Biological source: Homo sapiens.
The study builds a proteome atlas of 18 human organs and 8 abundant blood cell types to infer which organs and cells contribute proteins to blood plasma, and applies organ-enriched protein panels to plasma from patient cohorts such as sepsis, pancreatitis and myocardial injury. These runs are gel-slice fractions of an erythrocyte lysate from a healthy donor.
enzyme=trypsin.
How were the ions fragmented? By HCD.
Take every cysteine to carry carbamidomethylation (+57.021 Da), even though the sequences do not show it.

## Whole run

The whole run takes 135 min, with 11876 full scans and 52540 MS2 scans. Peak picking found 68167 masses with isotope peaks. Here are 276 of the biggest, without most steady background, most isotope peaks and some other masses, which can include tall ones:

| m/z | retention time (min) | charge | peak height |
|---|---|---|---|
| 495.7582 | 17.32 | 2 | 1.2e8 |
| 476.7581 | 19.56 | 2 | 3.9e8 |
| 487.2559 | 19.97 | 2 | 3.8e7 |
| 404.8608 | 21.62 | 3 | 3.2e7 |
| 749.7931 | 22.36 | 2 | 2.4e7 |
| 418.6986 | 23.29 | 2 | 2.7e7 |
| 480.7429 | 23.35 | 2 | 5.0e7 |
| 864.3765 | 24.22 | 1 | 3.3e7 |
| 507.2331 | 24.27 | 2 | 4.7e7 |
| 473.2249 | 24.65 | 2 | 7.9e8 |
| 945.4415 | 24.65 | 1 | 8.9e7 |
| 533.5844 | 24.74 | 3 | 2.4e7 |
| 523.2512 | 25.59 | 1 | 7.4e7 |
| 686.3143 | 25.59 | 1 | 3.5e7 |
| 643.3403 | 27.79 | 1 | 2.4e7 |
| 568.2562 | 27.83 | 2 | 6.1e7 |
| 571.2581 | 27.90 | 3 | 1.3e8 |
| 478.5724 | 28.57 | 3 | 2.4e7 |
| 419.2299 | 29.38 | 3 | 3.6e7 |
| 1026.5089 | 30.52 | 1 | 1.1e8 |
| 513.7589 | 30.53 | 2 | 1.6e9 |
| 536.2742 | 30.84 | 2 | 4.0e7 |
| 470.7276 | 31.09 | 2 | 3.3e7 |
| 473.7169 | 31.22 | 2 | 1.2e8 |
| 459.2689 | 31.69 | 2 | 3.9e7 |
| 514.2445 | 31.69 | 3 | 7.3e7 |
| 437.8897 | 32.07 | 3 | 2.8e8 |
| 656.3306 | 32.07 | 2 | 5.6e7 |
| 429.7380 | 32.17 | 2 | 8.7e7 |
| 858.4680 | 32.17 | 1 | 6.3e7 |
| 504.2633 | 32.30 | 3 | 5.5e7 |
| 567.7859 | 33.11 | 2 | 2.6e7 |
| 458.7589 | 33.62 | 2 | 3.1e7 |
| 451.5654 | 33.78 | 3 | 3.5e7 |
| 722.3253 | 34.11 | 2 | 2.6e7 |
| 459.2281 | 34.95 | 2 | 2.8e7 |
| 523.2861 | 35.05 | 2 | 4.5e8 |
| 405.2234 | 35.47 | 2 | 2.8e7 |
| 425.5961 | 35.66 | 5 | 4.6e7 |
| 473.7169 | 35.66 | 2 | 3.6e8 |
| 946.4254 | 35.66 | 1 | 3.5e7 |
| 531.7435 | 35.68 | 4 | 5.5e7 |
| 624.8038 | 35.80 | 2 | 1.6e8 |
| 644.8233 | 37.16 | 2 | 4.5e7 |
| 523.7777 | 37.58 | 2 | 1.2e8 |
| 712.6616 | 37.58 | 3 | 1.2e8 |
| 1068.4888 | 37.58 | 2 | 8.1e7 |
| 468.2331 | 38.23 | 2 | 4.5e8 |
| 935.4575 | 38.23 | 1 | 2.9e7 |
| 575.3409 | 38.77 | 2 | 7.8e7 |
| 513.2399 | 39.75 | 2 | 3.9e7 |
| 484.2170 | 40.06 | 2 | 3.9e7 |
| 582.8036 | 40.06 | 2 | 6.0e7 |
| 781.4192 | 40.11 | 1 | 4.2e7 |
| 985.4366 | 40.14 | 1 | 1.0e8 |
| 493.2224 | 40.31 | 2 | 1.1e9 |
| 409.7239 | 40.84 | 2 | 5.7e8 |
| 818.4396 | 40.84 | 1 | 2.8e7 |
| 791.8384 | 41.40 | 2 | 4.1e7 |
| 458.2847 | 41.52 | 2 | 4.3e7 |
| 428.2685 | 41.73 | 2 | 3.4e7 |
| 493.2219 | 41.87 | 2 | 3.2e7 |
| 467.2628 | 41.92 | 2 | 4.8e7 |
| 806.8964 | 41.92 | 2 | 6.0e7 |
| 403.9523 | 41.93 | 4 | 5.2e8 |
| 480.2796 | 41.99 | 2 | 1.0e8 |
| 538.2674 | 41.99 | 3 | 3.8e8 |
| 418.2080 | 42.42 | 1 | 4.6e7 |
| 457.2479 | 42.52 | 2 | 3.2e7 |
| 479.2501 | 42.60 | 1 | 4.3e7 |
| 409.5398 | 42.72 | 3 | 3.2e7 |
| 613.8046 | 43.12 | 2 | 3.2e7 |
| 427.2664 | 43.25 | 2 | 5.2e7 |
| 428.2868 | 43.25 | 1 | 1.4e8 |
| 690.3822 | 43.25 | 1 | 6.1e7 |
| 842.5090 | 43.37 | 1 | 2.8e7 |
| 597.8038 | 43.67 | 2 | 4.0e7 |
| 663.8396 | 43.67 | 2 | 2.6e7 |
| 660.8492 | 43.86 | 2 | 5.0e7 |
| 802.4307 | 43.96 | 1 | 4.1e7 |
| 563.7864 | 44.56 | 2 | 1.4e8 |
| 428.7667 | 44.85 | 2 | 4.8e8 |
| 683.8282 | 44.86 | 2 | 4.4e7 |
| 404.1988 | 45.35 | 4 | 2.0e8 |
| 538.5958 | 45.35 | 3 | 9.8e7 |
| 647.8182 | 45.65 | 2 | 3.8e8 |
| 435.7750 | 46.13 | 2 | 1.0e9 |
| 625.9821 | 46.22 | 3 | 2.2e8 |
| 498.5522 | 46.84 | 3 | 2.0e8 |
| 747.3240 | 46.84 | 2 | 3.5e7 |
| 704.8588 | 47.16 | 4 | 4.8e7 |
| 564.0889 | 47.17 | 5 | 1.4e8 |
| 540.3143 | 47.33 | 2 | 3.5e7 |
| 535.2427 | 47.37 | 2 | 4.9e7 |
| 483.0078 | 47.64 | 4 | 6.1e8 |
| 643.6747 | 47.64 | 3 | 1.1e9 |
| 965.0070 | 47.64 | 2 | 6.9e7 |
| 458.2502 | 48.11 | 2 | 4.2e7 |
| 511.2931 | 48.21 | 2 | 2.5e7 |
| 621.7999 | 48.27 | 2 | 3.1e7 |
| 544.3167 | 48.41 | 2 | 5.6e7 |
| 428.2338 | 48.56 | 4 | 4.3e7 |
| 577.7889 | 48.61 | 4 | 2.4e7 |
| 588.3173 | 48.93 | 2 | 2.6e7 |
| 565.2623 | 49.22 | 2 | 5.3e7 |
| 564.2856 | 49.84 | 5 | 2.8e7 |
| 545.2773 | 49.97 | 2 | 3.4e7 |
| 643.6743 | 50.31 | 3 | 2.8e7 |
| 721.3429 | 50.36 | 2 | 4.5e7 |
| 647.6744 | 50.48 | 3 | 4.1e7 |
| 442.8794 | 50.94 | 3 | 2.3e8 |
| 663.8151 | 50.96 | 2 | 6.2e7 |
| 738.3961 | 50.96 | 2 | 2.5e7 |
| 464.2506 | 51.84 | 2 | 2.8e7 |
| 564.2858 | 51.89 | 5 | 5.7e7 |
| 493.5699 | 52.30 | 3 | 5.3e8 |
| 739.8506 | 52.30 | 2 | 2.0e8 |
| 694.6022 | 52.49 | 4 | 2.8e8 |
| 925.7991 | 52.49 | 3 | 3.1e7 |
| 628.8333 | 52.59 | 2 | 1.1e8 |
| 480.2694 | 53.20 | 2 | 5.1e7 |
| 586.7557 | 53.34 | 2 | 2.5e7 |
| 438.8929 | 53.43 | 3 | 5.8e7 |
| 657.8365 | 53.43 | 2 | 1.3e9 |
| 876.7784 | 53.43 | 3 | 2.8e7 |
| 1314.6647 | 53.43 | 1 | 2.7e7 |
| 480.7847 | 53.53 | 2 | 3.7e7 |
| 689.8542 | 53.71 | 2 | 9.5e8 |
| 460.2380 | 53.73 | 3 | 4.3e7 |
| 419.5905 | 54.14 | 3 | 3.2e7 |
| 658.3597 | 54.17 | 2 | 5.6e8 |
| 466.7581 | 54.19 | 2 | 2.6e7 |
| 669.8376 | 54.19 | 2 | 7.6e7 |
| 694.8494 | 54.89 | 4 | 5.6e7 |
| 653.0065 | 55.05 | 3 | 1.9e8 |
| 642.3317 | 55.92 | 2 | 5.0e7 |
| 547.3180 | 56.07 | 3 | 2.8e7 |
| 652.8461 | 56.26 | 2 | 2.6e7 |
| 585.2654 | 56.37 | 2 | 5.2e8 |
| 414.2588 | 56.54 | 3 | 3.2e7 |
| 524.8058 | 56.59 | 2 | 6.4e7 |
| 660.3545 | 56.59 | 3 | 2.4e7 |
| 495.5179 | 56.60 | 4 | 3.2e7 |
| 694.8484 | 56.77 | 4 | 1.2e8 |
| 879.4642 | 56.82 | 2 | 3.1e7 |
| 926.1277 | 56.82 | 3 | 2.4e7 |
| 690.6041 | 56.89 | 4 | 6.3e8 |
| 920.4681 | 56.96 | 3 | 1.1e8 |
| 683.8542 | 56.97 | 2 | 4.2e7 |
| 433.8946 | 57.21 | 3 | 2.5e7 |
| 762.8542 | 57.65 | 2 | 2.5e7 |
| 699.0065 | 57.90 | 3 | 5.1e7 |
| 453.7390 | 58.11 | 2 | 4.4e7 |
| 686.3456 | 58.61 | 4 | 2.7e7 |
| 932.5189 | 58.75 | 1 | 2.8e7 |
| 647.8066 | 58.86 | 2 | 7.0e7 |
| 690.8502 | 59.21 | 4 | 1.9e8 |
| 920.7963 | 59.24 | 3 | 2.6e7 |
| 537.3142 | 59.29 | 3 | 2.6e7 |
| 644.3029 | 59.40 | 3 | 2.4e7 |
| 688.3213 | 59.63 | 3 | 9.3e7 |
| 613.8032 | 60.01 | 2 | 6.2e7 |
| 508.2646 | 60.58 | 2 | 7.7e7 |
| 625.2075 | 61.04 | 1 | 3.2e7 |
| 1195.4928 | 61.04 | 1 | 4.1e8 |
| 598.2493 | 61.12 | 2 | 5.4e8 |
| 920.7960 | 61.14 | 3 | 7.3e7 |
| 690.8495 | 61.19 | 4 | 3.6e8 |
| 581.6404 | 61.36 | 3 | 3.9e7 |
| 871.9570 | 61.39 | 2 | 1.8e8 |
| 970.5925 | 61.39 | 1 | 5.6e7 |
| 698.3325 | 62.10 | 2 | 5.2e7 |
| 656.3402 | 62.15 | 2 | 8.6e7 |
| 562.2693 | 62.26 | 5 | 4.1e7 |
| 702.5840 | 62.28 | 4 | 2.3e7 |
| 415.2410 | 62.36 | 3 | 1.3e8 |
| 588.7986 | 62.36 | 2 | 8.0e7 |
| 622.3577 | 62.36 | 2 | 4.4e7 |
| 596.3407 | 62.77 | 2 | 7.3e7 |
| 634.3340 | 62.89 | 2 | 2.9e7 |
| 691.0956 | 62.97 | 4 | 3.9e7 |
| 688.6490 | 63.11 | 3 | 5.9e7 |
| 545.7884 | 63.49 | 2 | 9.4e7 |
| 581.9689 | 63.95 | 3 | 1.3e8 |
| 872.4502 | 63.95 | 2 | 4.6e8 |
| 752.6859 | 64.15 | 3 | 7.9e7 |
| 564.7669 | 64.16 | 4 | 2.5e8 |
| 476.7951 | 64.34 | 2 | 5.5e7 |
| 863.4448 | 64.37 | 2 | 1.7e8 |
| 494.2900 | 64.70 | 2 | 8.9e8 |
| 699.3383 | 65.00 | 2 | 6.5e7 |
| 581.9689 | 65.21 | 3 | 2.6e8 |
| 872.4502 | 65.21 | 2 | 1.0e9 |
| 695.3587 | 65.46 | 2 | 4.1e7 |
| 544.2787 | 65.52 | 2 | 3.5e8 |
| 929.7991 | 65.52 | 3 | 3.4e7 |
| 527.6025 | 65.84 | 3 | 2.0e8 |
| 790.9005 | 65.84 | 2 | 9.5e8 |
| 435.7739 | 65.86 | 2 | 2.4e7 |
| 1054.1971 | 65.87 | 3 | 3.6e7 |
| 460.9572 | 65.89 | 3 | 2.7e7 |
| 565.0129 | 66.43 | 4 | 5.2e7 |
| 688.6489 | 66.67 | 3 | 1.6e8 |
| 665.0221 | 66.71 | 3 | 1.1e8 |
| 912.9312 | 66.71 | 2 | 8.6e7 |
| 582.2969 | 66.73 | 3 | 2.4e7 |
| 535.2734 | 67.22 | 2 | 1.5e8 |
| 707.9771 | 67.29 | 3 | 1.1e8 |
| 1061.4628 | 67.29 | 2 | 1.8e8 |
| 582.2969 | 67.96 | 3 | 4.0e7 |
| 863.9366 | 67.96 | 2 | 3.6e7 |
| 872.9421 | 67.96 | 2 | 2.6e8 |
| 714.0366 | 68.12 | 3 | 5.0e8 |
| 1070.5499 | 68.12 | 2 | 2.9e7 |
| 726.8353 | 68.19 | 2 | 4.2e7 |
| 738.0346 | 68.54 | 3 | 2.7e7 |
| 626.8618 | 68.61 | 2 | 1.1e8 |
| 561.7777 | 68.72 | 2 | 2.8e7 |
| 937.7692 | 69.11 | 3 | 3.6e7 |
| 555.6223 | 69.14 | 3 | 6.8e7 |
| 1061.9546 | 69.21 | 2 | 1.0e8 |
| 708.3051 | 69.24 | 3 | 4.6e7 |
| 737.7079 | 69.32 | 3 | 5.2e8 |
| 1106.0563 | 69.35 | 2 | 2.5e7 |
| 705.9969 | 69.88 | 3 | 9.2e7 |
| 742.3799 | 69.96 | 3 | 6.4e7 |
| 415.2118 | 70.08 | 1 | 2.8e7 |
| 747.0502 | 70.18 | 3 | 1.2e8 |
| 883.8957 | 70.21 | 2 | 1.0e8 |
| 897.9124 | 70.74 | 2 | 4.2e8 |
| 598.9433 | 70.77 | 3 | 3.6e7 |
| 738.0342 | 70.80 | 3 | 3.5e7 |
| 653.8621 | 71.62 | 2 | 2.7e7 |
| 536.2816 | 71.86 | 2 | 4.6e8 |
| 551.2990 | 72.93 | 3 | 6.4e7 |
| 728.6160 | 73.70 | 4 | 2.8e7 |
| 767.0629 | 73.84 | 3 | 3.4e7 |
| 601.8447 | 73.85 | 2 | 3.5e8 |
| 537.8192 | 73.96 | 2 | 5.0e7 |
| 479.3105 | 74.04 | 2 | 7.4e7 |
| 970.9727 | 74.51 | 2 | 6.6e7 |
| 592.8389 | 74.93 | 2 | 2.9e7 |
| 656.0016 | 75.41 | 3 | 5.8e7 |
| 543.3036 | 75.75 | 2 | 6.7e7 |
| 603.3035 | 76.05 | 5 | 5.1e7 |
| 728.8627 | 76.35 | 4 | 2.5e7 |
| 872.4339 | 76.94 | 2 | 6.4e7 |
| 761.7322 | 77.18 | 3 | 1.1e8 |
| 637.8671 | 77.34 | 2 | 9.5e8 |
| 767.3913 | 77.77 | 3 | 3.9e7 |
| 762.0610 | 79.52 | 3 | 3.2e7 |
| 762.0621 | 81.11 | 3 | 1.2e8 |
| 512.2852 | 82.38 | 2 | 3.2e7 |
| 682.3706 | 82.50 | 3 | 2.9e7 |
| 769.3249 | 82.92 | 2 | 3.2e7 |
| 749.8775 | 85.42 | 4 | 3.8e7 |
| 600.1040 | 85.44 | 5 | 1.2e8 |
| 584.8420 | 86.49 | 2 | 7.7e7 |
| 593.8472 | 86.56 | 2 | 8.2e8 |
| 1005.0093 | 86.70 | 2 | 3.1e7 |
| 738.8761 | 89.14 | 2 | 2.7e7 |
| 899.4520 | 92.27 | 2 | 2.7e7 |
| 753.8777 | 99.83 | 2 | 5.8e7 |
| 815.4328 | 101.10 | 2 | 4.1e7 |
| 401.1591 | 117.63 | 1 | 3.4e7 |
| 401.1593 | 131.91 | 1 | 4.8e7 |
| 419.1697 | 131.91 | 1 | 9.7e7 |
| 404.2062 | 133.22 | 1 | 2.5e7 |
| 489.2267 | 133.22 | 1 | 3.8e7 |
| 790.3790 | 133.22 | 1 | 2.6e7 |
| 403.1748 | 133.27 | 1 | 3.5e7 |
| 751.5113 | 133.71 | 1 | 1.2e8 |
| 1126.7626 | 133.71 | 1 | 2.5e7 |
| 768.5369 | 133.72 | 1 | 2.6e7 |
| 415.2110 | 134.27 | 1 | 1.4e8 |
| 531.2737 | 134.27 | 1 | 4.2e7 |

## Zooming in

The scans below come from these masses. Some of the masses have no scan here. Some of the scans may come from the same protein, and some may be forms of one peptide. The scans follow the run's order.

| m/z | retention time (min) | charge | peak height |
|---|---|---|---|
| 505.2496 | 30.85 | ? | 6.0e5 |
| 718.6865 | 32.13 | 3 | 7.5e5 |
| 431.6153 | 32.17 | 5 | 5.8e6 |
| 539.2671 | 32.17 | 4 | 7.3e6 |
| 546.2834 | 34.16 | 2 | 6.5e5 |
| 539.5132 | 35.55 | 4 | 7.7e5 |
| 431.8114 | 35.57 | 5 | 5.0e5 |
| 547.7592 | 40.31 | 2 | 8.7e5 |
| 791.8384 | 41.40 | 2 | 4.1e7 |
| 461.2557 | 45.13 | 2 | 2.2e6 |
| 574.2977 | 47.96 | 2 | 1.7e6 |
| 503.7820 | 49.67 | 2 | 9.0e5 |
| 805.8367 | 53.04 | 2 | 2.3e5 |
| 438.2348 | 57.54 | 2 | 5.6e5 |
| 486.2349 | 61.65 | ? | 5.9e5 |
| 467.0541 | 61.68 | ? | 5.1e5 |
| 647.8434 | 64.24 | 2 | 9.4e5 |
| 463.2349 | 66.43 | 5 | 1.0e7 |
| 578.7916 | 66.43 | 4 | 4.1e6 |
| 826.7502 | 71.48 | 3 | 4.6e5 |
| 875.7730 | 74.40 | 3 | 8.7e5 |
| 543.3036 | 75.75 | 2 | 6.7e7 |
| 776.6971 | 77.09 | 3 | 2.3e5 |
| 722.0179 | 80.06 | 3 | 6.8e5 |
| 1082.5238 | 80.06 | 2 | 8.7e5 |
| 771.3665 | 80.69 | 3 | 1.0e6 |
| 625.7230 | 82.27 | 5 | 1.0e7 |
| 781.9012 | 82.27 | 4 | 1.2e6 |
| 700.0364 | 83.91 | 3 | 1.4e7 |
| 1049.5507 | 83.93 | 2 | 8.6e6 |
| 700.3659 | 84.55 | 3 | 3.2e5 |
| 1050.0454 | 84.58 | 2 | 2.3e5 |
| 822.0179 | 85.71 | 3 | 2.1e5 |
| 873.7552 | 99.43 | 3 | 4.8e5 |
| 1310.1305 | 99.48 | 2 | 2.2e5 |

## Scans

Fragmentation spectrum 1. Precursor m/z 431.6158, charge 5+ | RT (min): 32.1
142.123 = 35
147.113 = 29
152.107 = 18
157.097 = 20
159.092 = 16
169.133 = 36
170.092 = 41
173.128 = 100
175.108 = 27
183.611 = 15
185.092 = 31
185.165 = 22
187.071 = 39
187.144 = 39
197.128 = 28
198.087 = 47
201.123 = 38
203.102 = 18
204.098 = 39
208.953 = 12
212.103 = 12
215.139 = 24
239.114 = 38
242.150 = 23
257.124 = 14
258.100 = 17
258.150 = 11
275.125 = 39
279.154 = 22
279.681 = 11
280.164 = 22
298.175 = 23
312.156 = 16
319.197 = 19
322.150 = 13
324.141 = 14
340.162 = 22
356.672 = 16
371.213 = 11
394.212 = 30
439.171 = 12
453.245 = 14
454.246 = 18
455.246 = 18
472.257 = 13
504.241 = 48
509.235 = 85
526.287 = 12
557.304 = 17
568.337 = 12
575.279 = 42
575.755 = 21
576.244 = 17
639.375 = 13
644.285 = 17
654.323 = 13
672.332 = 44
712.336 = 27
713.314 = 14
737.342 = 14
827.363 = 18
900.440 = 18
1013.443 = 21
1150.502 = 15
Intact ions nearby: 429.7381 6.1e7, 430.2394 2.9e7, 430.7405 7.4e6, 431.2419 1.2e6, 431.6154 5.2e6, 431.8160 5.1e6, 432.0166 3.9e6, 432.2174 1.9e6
Suggested sequence: LTTVLTTHHHWDHAGGNEK - 99%
Explained peaks: 147.113 = y1, 504.241 = y5, 575.279 = y6, 712.336 = y7, 356.672 = y7++, 827.363 = y8, 1013.443 = y9, 1150.502 = y10, 575.755 = y10++, 644.285 = y11++, 215.139 = b2, 197.128 = b2-H2O, 298.175 = b3-H2O, 187.144 = a2, 322.150 = int. TTH-H2O, 340.162 = int. TTH, 439.171 = int. HWD, 453.245 = int. LTTH, 159.092 = immonium W

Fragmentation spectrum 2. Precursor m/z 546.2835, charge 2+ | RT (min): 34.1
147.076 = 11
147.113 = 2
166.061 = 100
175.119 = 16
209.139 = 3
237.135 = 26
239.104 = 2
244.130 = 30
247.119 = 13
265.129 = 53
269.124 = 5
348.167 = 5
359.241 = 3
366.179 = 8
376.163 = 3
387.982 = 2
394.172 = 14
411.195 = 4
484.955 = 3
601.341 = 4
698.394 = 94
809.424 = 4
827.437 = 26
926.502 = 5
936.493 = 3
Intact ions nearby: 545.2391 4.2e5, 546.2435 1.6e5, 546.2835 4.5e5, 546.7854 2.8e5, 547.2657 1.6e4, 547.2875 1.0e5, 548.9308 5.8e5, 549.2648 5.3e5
Suggested sequence: (fo)-HVEPGNAAIR - 85%; else something unlisted - 15%
Explained peaks: 175.119 = y1, 359.241 = y3, 601.341 = y6, 698.394 = y7, 827.437 = y8, 926.502 = y9, 166.061 = b1, 265.129 = b2, 394.172 = b3, 809.424 = y8-H2O, 247.119 = b2-H2O, 376.163 = b3-H2O, 237.135 = a2, 366.179 = a3, 269.124 = int. PGN, 411.195 = int. PGNAA

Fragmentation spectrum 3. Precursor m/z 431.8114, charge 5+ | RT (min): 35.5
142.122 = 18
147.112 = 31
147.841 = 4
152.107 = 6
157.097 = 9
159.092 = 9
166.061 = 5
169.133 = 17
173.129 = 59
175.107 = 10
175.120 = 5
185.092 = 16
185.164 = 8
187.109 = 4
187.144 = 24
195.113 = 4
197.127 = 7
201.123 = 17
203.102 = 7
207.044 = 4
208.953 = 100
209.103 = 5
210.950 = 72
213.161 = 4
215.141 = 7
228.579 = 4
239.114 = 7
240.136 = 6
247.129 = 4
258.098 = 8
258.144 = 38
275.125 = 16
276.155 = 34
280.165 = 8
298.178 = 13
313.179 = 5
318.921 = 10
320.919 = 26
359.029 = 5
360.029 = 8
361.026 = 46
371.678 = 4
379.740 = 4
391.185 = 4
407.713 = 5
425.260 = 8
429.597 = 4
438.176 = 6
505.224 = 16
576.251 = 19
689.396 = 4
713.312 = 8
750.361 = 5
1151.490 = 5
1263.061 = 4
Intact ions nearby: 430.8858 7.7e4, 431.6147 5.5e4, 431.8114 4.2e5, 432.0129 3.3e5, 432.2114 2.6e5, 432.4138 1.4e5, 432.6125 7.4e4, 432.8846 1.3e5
Against scan 1, this peptide measures about 0.98 Da heavier. The peaks in common include that scan's b2 and y1. Moved by the same mass, divided by the ion's charge: scan 1's y5 to 505.224, y7 to 713.312, y10 to 1151.490, y10++ to 576.251.
Suggested sequence: LTTVLTTHHHWDHAGGN(deam)EK - 90%
Explained peaks: 147.112 = y1, 276.155 = y2, 391.185 = y3, 505.224 = y5, 713.312 = y7, 1151.490 = y10, 576.251 = y10++, 215.141 = b2, 258.144 = y2-H2O, 197.127 = b2-H2O, 298.178 = b3-H2O, 187.144 = a2, 159.092 = immonium W

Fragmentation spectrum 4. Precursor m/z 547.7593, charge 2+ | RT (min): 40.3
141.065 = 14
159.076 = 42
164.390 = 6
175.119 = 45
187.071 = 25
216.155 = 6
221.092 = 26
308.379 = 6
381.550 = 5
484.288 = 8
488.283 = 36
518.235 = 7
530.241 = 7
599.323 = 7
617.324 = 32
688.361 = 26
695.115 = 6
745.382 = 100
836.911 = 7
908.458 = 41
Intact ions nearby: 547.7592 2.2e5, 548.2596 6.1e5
Suggested sequence: GEYGAEALER - 99%
Explained peaks: 175.119 = y1, 488.283 = y4, 617.324 = y5, 688.361 = y6, 745.382 = y7, 187.071 = b2, 159.076 = a2, 221.092 = int. YG

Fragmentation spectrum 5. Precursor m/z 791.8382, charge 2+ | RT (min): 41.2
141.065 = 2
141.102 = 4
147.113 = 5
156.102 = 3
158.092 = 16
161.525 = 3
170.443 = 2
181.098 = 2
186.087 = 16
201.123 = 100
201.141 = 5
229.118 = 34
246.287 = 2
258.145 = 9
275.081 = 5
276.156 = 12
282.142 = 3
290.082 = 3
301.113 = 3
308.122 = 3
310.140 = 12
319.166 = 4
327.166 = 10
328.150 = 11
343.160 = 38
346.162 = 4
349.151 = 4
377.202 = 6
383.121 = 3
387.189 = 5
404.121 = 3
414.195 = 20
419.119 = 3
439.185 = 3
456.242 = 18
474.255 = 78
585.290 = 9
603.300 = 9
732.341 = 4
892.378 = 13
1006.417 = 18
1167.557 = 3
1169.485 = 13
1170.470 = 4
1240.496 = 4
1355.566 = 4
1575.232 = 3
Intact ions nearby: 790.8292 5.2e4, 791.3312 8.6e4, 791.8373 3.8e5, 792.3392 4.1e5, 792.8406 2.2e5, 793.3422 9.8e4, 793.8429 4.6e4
Suggested sequence: DINAYNCEEPTEK - 99%
Explained peaks: 147.113 = y1, 276.156 = y2, 377.202 = y3, 474.255 = y4, 603.300 = y5, 732.341 = y6, 892.378 = y7, 1006.417 = y8, 1169.485 = y9, 229.118 = b2, 343.160 = b3, 414.195 = b4, 258.145 = y2-H2O, 456.242 = y4-H2O, 585.290 = y5-H2O, 201.123 = a2, 158.092 = int. NA-CO, 186.087 = int. NA, 275.081 = int. NC, 290.082 = int. CE, 310.140 = int. EPT-H2O, 328.150 = int. EPT, 349.151 = int. NAY, 404.121 = int. NCE

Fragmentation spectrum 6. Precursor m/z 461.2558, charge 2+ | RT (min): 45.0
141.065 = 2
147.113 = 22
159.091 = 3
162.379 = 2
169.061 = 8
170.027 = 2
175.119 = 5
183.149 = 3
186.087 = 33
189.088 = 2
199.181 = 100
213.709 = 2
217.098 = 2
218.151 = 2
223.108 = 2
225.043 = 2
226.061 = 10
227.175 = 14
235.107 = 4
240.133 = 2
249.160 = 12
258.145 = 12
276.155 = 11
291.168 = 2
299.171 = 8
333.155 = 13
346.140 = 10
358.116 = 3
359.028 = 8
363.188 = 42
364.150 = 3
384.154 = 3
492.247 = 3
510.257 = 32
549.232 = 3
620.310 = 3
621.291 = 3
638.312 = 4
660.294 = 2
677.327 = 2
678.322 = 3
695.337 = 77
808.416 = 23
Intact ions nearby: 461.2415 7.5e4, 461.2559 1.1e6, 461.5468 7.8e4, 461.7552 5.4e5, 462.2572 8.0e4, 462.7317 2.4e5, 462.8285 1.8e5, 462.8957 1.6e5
Suggested sequence: LLGQFSEK - 99%
Explained peaks: 147.113 = y1, 276.155 = y2, 363.188 = y3, 510.257 = y4, 638.312 = y5, 695.337 = y6, 808.416 = y7, 227.175 = b2, 258.145 = y2-H2O, 492.247 = y4-H2O, 620.310 = y5-H2O, 621.291 = y5-NH3, 677.327 = y6-H2O, 199.181 = a2, 186.087 = int. GQ, 217.098 = int. FS-H2O, 235.107 = int. FS, 299.171 = int. LGQ, 333.155 = int. GQF, 346.140 = int. FSE-H2O, 364.150 = int. FSE

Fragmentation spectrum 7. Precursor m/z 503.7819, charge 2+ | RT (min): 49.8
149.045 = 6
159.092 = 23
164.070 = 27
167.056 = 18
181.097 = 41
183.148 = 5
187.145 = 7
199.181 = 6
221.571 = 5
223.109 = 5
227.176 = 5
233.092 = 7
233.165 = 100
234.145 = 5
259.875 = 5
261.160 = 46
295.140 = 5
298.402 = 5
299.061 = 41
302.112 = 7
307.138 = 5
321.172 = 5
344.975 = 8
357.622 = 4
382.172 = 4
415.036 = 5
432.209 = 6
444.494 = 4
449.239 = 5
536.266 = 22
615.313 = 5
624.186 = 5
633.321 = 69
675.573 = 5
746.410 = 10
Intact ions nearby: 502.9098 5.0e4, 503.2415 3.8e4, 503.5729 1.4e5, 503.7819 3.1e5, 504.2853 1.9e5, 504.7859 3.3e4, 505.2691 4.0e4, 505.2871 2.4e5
Suggested sequence: FLLPSQSSK - 99%
Explained peaks: 234.145 = y2, 321.172 = y3, 449.239 = y4, 536.266 = y5, 633.321 = y6, 746.410 = y7, 261.160 = b2, 432.209 = y4-NH3, 615.313 = y6-H2O, 233.165 = a2, 199.181 = int. LL-CO, 227.176 = int. LL

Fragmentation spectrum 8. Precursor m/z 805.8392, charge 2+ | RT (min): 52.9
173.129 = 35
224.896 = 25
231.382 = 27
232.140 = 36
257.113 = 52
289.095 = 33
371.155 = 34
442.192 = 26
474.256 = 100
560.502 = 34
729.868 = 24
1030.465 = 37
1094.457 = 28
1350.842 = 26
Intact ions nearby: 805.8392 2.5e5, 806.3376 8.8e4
Suggested sequence: (fo)-DINAYNCEEPTEK - 40%; else something unlisted - 60%
Explained peaks: 474.256 = y4, 257.113 = b2, 371.155 = b3, 442.192 = b4

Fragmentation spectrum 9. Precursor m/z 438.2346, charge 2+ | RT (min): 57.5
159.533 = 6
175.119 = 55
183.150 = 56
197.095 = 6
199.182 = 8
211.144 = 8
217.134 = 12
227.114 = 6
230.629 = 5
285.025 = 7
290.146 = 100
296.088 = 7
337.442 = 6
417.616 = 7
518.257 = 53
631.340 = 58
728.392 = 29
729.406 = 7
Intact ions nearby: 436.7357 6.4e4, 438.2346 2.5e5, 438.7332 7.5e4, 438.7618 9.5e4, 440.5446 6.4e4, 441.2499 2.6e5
Suggested sequence: FPIIDDR - 99%
Explained peaks: 175.119 = y1, 290.146 = y2, 518.257 = y4, 631.340 = y5, 728.392 = y6, 217.134 = a2, 183.150 = int. PI-CO, 211.144 = int. PI

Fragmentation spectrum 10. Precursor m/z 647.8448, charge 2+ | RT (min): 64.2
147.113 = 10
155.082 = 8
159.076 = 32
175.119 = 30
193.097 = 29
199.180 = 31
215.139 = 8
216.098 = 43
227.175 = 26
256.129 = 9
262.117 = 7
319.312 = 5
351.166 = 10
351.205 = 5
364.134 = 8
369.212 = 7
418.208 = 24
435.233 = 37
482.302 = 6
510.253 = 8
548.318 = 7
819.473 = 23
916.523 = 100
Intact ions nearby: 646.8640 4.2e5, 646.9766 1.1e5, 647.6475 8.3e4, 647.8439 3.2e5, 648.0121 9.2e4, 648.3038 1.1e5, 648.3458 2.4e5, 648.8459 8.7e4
Suggested sequence: SAGYPGTLIPYR - 99%
Explained peaks: 175.119 = y1, 435.233 = y3, 548.318 = y4, 819.473 = y7, 916.523 = y8, 159.076 = b2, 216.098 = b3, 418.208 = y3-NH3, 155.082 = int. PG, 199.180 = int. LI-CO, 215.139 = int. TL, 227.175 = int. LI, 256.129 = int. PGT, 369.212 = int. PGTL

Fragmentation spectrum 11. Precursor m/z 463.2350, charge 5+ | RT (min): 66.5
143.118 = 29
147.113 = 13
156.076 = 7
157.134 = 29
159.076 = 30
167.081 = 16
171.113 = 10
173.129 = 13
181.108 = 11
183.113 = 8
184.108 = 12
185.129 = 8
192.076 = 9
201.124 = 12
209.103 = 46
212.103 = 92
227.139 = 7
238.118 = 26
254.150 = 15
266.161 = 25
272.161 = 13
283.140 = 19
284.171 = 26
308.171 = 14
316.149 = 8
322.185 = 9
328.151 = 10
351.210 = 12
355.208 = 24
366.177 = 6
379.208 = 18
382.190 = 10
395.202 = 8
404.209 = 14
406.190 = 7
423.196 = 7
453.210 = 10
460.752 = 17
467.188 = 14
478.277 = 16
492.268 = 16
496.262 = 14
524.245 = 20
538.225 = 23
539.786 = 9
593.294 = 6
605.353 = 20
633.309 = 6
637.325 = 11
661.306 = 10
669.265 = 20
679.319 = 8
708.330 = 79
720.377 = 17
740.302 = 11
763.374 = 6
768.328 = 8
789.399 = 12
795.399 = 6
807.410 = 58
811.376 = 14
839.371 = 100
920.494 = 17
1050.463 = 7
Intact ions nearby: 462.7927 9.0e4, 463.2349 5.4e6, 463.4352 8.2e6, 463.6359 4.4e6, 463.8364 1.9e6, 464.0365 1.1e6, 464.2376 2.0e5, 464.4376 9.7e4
Suggested sequence: AVAHVDDMPNALSALSDLHAHK - 99%
Explained peaks: 147.113 = y1, 284.171 = y2, 355.208 = y3, 492.268 = y4, 605.353 = y5, 720.377 = y6, 807.410 = y7, 404.209 = y7++, 920.494 = y8, 460.752 = y8++, 539.786 = y10++, 171.113 = b2, 379.208 = b4, 478.277 = b5, 708.330 = b7, 839.371 = b8, 1050.463 = b10, 661.306 = b13++, 266.161 = y2-H2O, 789.399 = y7-H2O, 395.202 = y7-H2O++, 143.118 = a2, 811.376 = a8, 157.134 = int. AL-CO, 159.076 = int. SA, 173.129 = int. LS-CO, 181.108 = int. AH-CO, 183.113 = int. LS-H2O, 184.108 = int. PN-CO, 185.129 = int. AL, 201.124 = int. LS, 209.103 = int. AH, 212.103 = int. PN, 254.150 = int. ALS-H2O, 272.161 = int. ALS, 283.140 = int. PNA, 308.171 = int. VAH, 316.149 = int. LSD, 322.185 = int. LHA, 366.177 = int. DLH, 423.196 = int. AHVD, 453.210 = int. SDLH, 467.188 = int. HVDD

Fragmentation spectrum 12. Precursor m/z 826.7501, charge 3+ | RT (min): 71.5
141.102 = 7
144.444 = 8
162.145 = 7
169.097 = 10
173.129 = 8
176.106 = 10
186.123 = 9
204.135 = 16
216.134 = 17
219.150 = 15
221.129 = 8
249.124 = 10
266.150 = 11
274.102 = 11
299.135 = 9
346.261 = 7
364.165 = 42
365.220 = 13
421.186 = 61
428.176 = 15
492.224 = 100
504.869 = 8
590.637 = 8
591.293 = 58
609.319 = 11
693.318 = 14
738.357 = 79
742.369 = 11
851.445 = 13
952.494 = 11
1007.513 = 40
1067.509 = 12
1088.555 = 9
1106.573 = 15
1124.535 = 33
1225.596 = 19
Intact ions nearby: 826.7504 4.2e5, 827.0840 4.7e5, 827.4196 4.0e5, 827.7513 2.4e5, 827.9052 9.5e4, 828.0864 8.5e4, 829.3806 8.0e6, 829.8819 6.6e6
Suggested sequence: VSKPGGSEPPAVFTGDTLFVAGCGK - 99%
Explained peaks: 204.135 = y2, 364.165 = y3, 421.186 = y4, 492.224 = y5, 591.293 = y6, 738.357 = y7, 851.445 = y8, 952.494 = y9, 1067.509 = y10, 1124.535 = y11, 1225.596 = y12, 742.369 = b8, 1007.513 = b11, 1106.573 = b12, 186.123 = y2-H2O, 169.097 = b2-H2O, 1088.555 = b12-H2O, 216.134 = int. SK, 221.129 = int. FT-CO, 249.124 = int. FT, 266.150 = int. PPA, 274.102 = int. GSE, 299.135 = int. PGGS, 365.220 = int. PPAV, 428.176 = int. PGGSE

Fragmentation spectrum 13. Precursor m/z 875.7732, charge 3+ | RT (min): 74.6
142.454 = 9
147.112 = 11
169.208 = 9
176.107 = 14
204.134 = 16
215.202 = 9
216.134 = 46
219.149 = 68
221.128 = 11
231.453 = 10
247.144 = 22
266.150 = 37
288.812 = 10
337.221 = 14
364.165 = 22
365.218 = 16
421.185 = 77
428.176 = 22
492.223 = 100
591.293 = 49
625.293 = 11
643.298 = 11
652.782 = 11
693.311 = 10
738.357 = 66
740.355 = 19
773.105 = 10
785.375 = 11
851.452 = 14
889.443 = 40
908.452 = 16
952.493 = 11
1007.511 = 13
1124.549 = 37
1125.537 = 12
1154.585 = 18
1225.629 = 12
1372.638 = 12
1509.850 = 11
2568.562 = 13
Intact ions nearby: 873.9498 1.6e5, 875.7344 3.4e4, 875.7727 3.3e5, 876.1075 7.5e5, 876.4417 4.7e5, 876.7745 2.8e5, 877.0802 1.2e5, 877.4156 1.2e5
Compared with scan 12, the neutral mass is about 147.07 Da heavier. The peaks in common include that scan's y3, y4, y5, y6, y7, y8, y9 and y11. Shifted by that mass: that scan's b8 to 889.443 (b9 here), b11 to 1154.585 (b12 here), y12 to 1372.638 (y13 here).
Suggested sequence: FVSKPGGSEPPAVFTGDTLFVAGCGK - 99%
Explained peaks: 147.112 = y1, 204.134 = y2, 364.165 = y3, 421.185 = y4, 492.223 = y5, 591.293 = y6, 738.357 = y7, 851.452 = y8, 952.493 = y9, 1124.549 = y11, 1372.638 = y13, 247.144 = b2, 889.443 = b9, 1154.585 = b12, 219.149 = a2, 216.134 = int. SK, 266.150 = int. PPA, 365.218 = int. PPAV, 428.176 = int. PGGSE

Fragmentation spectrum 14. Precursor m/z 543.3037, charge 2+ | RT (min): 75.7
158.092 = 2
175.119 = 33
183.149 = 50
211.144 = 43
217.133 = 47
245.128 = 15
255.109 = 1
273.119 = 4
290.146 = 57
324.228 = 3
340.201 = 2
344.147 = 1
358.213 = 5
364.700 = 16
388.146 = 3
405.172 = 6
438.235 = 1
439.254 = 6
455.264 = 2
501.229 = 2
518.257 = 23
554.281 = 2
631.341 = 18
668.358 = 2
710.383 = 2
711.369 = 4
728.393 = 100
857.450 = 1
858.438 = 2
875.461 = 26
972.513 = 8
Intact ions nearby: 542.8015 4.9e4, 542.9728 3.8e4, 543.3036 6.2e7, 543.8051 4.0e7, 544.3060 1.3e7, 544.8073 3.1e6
Relative to scan 9, the neutral mass is about 210.14 Da heavier. The peaks in common include that scan's y1, y2, y4, y5 and y6.
Suggested sequence: LPFPIIDDR - 99%
Explained peaks: 175.119 = y1, 290.146 = y2, 405.172 = y3, 518.257 = y4, 631.341 = y5, 728.393 = y6, 364.700 = y6++, 875.461 = y7, 438.235 = y7++, 972.513 = y8, 211.144 = b2, 358.213 = b3, 455.264 = b4, 158.092 = y1-NH3, 273.119 = y2-NH3, 388.146 = y3-NH3, 501.229 = y4-NH3, 710.383 = y6-H2O, 711.369 = y6-NH3, 857.450 = y7-H2O, 858.438 = y7-NH3, 340.201 = b3-H2O, 183.149 = a2, 217.133 = int. PF-CO, 245.128 = int. PF, 324.228 = int. PII, 344.147 = int. IDD, 439.254 = int. PIID, 554.281 = int. PIIDD

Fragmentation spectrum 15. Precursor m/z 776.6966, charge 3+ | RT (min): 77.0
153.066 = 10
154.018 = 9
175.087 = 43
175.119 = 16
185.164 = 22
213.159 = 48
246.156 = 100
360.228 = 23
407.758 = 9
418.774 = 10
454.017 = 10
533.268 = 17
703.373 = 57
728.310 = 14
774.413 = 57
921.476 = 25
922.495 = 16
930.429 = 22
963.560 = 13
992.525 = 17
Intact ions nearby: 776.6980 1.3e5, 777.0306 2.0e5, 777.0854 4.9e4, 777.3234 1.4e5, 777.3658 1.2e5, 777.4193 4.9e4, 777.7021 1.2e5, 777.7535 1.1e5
Suggested sequence: KICALDDNVCM(ox)AFAGLTADAR - 90%
Explained peaks: 175.119 = y1, 246.156 = y2, 533.268 = y5, 703.373 = y7, 774.413 = y8, 921.476 = y9, 992.525 = y10, 930.429 = b8

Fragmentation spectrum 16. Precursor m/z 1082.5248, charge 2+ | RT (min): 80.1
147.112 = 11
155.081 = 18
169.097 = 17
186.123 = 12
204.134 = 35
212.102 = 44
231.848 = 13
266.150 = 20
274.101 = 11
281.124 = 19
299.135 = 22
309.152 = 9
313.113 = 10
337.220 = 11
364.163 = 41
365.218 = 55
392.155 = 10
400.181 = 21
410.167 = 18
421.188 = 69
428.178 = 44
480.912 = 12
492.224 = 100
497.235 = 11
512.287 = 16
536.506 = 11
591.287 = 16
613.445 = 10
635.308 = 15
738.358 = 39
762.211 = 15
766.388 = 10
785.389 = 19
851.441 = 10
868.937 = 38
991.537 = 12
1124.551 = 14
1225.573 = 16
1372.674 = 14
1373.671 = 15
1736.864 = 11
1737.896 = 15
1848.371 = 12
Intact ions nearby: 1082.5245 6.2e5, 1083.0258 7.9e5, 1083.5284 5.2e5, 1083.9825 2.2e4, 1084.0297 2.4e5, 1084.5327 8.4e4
Relative to scan 12, the neutral mass is about 314.19 Da lighter. The peaks in common include that scan's y3, y4, y5, y6, y7, y8, y11 and y12. Moved by the same mass: scan 12's b8 to 428.178 (b5 here).
Suggested sequence: PGGSEPPAVFTGDTLFVAGCGK - 99%
Explained peaks: 147.112 = y1, 204.134 = y2, 364.163 = y3, 421.188 = y4, 492.224 = y5, 591.287 = y6, 738.358 = y7, 851.441 = y8, 1124.551 = y11, 1225.573 = y12, 1372.674 = y13, 1736.864 = y17, 868.937 = y17++, 155.081 = b2, 212.102 = b3, 299.135 = b4, 428.178 = b5, 186.123 = y2-H2O, 281.124 = b4-H2O, 410.167 = b5-H2O, 400.181 = a5, 169.097 = int. PA, 266.150 = int. PPA, 274.101 = int. GSE, 365.218 = int. PPAV, 512.287 = int. PPAVF, 1373.671 = y13 isotope

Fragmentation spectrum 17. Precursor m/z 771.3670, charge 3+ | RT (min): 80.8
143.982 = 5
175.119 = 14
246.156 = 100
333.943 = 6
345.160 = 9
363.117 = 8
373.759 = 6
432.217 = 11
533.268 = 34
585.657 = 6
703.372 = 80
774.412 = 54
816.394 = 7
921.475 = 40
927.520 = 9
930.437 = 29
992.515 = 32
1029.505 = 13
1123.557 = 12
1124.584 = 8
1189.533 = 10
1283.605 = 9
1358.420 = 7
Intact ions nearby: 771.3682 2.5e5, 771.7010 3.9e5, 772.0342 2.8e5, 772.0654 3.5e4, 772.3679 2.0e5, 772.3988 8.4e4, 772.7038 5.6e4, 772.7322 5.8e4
Compared with scan 15, this peptide measures about 15.99 Da lighter. The peaks in common include that scan's b8, y1, y2, y5, y7, y8, y9 and y10.
Suggested sequence: KICALDDNVCMAFAGLTADAR - 99%
Explained peaks: 175.119 = y1, 246.156 = y2, 432.217 = y4, 533.268 = y5, 703.372 = y7, 774.412 = y8, 921.475 = y9, 992.515 = y10, 1123.557 = y11, 816.394 = b7, 930.437 = b8, 1029.505 = b9, 1189.533 = b10, 345.160 = int. ICA, 363.117 = int. CMA

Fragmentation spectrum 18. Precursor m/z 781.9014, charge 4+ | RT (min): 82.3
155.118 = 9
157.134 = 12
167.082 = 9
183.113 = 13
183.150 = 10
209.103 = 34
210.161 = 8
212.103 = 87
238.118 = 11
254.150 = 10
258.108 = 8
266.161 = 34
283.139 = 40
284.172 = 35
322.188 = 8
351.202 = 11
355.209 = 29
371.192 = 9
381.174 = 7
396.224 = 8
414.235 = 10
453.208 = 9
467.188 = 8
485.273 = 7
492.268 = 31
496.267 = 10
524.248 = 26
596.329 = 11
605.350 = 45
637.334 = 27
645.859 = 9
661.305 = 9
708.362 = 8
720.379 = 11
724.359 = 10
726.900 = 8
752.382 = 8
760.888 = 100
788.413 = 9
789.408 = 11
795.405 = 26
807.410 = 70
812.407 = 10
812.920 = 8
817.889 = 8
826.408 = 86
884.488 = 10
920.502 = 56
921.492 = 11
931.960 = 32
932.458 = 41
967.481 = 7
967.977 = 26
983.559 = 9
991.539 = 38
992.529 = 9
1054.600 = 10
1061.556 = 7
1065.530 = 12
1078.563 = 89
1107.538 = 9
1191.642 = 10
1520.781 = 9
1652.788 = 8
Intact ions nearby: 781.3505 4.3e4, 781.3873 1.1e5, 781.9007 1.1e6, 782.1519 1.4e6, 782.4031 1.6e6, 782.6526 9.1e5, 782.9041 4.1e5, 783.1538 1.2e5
Against scan 11, the neutral mass is about 812.44 Da heavier. Recurring here: scan 11's y2, y3, y4, y5, y6, y7 and y8. Moved by the same mass: that scan's b2 to 983.559 (b10 here), b4 to 1191.642 (b12 here), b7 to 1520.781 (b15 here).
Suggested sequence: KVADALTNAVAHVDDMPNALSALSDLHAHK - 99%
Explained peaks: 284.172 = y2, 355.209 = y3, 492.268 = y4, 605.350 = y5, 720.379 = y6, 807.410 = y7, 920.502 = y8, 991.539 = y9, 496.267 = y9++, 1078.563 = y10, 414.235 = b4, 485.273 = b5, 884.488 = b9, 983.559 = b10, 1054.600 = b11, 1191.642 = b12, 596.329 = b12++, 645.859 = b13++, 1520.781 = b15, 760.888 = b15++, 826.408 = b16++, 931.960 = b18++, 967.481 = b19++, 266.161 = y2-H2O, 789.408 = y7-H2O, 1061.556 = y10-NH3, 210.161 = b2-H2O, 396.224 = b4-H2O, 752.382 = b15-NH3++, 817.889 = b16-NH3++, 209.103 = int. AH, 212.103 = int. PN, 258.108 = int. ADA, 283.139 = int. PNA, 322.188 = int. LHA, 371.192 = int. ADAL, 453.208 = int. SDLH, 467.188 = int. HVDD, 932.458 = b18++ isotope

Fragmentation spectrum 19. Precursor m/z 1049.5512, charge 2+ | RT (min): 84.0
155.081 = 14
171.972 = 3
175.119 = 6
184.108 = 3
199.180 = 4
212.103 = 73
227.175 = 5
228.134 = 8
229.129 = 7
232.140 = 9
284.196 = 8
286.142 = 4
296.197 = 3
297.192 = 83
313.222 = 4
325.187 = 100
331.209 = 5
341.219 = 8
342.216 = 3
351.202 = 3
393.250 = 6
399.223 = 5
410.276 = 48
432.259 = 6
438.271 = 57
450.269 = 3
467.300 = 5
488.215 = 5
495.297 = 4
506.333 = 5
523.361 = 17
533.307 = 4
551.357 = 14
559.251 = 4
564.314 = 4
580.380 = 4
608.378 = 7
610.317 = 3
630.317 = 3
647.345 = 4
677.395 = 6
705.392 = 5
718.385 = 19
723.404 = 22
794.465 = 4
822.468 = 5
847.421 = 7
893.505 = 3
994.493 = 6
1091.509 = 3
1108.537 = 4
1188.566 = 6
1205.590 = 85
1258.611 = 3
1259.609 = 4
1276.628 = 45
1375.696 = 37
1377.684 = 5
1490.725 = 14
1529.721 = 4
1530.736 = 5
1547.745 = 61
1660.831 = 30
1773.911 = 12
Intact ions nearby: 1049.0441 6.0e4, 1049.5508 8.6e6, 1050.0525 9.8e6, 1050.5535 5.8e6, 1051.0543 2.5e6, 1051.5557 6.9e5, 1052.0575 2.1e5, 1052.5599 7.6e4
Suggested sequence: PGGLLLGDVAPNFEANTTVGR - 99%
Explained peaks: 175.119 = y1, 232.140 = y2, 331.209 = y3, 432.259 = y4, 533.307 = y5, 647.345 = y6, 718.385 = y7, 847.421 = y8, 994.493 = y9, 1108.537 = y10, 1205.590 = y11, 1276.628 = y12, 1375.696 = y13, 1490.725 = y14, 1547.745 = y15, 1660.831 = y16, 1773.911 = y17, 155.081 = b2, 212.103 = b3, 325.187 = b4, 438.271 = b5, 551.357 = b6, 608.378 = b7, 723.404 = b8, 822.468 = b9, 893.505 = b10, 630.317 = y6-NH3, 1091.509 = y10-NH3, 1188.566 = y11-NH3, 1258.611 = y12-H2O, 1259.609 = y12-NH3, 1529.721 = y15-H2O, 705.392 = b8-H2O, 184.108 = a3, 297.192 = a4, 410.276 = a5, 523.361 = a6, 580.380 = a7, 199.180 = int. LL-CO, 227.175 = int. LL, 228.134 = int. GGL, 284.196 = int. GLL, 286.142 = int. LGD, 341.219 = int. GGLL, 399.223 = int. LLGD, 488.215 = int. PNFE, 559.251 = int. PNFEA, 1530.736 = y15-H2O isotope

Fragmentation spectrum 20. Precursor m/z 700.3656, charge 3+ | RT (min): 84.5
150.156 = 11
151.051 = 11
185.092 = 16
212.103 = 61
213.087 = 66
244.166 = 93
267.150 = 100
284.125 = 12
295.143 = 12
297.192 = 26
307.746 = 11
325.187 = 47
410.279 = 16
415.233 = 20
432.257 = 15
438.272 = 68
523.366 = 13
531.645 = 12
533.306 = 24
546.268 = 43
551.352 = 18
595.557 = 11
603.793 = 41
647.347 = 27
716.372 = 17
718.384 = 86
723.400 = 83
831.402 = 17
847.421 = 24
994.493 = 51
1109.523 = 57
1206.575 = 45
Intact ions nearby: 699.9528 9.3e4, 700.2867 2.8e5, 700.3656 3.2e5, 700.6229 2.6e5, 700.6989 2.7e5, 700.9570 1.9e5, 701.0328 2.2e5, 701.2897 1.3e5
Against scan 19, this peptide measures about 0.99 Da heavier. Shared peaks include scan 19's b6, b8, y4, y5, y6, y7, y8 and y9. Shifted by that mass: that scan's y10 to 1109.523, y11 to 1206.575.
Suggested sequence: PGGLLLGDVAPN(deam)FEANTTVGR - 99%
Explained peaks: 432.257 = y4, 533.306 = y5, 647.347 = y6, 718.384 = y7, 847.421 = y8, 994.493 = y9, 1109.523 = y10, 1206.575 = y11, 603.793 = y11++, 831.402 = y16++, 212.103 = b3, 325.187 = b4, 438.272 = b5, 551.352 = b6, 723.400 = b8, 415.233 = y4-NH3, 297.192 = a4, 410.279 = a5, 185.092 = int. PN(deam)-CO, 213.087 = int. PN(deam), 284.125 = int. APN(deam)

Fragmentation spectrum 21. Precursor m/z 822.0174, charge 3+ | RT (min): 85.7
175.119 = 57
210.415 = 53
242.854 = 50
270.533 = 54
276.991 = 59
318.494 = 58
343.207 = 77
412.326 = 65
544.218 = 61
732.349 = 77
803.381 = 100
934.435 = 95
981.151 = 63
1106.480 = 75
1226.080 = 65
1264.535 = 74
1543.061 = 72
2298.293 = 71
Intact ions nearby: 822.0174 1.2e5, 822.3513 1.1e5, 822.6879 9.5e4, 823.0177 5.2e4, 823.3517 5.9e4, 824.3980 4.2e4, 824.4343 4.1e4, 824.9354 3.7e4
Suggested sequence: ICDFCYDLLSAGDMATCQPAR - 90%
Explained peaks: 175.119 = y1, 343.207 = y3, 732.349 = y6, 803.381 = y7, 934.435 = y8, 1106.480 = y10, 1264.535 = y12

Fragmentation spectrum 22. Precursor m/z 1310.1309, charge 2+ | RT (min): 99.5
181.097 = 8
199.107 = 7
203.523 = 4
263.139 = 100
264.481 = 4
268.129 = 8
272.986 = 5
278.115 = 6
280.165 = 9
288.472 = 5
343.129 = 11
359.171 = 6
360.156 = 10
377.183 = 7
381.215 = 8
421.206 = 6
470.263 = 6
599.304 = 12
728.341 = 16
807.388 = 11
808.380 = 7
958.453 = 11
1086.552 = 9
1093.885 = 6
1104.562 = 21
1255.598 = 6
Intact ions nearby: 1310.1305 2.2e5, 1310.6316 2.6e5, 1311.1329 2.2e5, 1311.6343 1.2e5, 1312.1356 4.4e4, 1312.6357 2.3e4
Suggested sequence: EKYSIGEPTVPSTLAEEFTYNPF - 60%; else something unlisted - 40%
Explained peaks: 263.139 = y2, 377.183 = y3, 421.206 = b3, 807.388 = b7, 1104.562 = b10, 359.171 = y3-H2O, 360.156 = y3-NH3, 1086.552 = b10-H2O, 181.097 = int. PT-H2O, 199.107 = int. PT, 278.115 = int. YN, 470.263 = int. PSTLA, 599.304 = int. PSTLAE

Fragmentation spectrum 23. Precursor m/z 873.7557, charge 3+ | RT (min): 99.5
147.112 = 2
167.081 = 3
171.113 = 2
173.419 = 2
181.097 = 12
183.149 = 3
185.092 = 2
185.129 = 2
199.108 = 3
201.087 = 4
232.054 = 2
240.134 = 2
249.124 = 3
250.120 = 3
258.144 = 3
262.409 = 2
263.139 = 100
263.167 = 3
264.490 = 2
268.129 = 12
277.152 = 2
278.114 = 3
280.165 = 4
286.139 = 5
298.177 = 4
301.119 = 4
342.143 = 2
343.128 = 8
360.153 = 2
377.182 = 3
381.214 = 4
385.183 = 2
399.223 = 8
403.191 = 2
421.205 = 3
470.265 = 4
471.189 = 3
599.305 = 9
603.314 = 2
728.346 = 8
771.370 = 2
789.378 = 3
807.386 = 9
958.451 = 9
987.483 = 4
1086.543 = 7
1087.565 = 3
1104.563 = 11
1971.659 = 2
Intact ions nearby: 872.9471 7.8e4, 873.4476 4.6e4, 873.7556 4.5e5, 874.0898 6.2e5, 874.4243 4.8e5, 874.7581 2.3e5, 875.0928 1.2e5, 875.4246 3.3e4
Suggested sequence: EKYSIGEPTVPSTLAEEFTYNPF - 90%
Explained peaks: 263.139 = y2, 377.182 = y3, 258.144 = b2, 421.205 = b3, 807.386 = b7, 1104.563 = b10, 360.153 = y3-NH3, 240.134 = b2-H2O, 403.191 = b3-H2O, 603.314 = b5-H2O, 789.378 = b7-H2O, 987.483 = b9-H2O, 1086.543 = b10-H2O, 167.081 = int. PS-H2O, 171.113 = int. IG, 181.097 = int. PT-H2O, 185.092 = int. PS, 185.129 = int. LA, 199.108 = int. PT, 201.087 = int. AE, 249.124 = int. FT, 250.120 = int. YN-CO, 268.129 = int. PST-H2O, 278.114 = int. YN, 280.165 = int. PTV-H2O, 286.139 = int. PST, 298.177 = int. PTV, 399.223 = int. PSTL, 599.305 = int. PSTLAE

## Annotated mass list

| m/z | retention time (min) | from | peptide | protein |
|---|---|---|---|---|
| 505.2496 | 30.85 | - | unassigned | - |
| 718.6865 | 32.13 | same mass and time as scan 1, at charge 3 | LTTVLTTHHHWDHAGGNEK | HAGH |
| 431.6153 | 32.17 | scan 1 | LTTVLTTHHHWDHAGGNEK | HAGH |
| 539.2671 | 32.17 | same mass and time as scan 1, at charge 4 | LTTVLTTHHHWDHAGGNEK | HAGH |
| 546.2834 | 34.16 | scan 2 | (fo)-HVEPGNAAIR | HAGH |
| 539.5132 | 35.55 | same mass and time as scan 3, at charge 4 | LTTVLTTHHHWDHAGGN(deam)EK | HAGH |
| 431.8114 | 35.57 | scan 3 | LTTVLTTHHHWDHAGGN(deam)EK | HAGH |
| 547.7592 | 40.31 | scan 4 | GEYGAEALER | HBA1 (or a close relative) |
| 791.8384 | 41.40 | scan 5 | DINAYNCEEPTEK | PRDX6 |
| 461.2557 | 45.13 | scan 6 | LLGQFSEK | BLVRA |
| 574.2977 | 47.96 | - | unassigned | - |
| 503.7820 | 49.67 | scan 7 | FLLPSQSSK | PLEKHF2 |
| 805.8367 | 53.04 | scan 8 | (fo)-DINAYNCEEPTEK (only a guess) | PRDX6, if the peptide is right |
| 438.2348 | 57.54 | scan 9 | FPIIDDR | PRDX6 |
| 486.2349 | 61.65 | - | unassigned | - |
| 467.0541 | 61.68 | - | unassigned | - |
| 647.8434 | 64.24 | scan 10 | SAGYPGTLIPYR | DHRS11 |
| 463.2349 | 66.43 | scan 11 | AVAHVDDMPNALSALSDLHAHK | HBA1 (or a close relative) |
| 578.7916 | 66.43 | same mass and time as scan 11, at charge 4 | AVAHVDDMPNALSALSDLHAHK | HBA1 (or a close relative) |
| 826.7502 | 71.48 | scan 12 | VSKPGGSEPPAVFTGDTLFVAGCGK | HAGH |
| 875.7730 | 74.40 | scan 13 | FVSKPGGSEPPAVFTGDTLFVAGCGK | HAGH |
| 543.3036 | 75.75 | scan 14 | LPFPIIDDR | PRDX6 |
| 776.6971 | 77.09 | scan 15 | KICALDDNVCM(ox)AFAGLTADAR | PSMA7 |
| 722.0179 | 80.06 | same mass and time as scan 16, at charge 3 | PGGSEPPAVFTGDTLFVAGCGK | HAGH |
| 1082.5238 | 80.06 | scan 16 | PGGSEPPAVFTGDTLFVAGCGK | HAGH |
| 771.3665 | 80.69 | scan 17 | KICALDDNVCMAFAGLTADAR | PSMA7 |
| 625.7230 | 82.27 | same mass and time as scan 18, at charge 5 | KVADALTNAVAHVDDMPNALSALSDLHAHK | HBA1 (or a close relative) |
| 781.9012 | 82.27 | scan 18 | KVADALTNAVAHVDDMPNALSALSDLHAHK | HBA1 (or a close relative) |
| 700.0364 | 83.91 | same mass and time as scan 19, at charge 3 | PGGLLLGDVAPNFEANTTVGR | PRDX6 |
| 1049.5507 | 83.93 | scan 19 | PGGLLLGDVAPNFEANTTVGR | PRDX6 |
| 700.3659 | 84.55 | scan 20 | PGGLLLGDVAPN(deam)FEANTTVGR | PRDX6 |
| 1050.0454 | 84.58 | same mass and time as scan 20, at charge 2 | PGGLLLGDVAPN(deam)FEANTTVGR | PRDX6 |
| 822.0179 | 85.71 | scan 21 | ICDFCYDLLSAGDMATCQPAR | PLEKHF2 |
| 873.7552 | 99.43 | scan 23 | EKYSIGEPTVPSTLAEEFTYNPF | HAGH |
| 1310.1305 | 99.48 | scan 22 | EKYSIGEPTVPSTLAEEFTYNPF (uncertain) | HAGH, if the peptide is right |

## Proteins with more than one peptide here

- Scans 1, 2, 3, 12, 13, 16 and 23: 6 peptides of Hydroxyacylglutathione hydrolase, mitochondrial (HAGH, Q16775). These scans cover residues 95-113, 166-191, 233-242 and 250-272 of its 308 residues. Scan 22 may belong here too.
- Scans 4, 11 and 18: 3 peptides of Hemoglobin subunit alpha (HBA1, P69905). These scans cover residues 23-32 and 62-91 of its 142 residues.
- Scans 5, 9, 14, 19 and 20: 4 peptides of Peroxiredoxin-6 (PRDX6, P30041). These scans cover residues 2-22 and 85-106 of its 224 residues. Scan 8 may belong here too.
- Scans 7 and 21: 2 peptides of Pleckstrin homology domain-containing family F member 2 (PLEKHF2, Q9H8W4). These scans cover residues 191-199 and 203-223 of its 249 residues.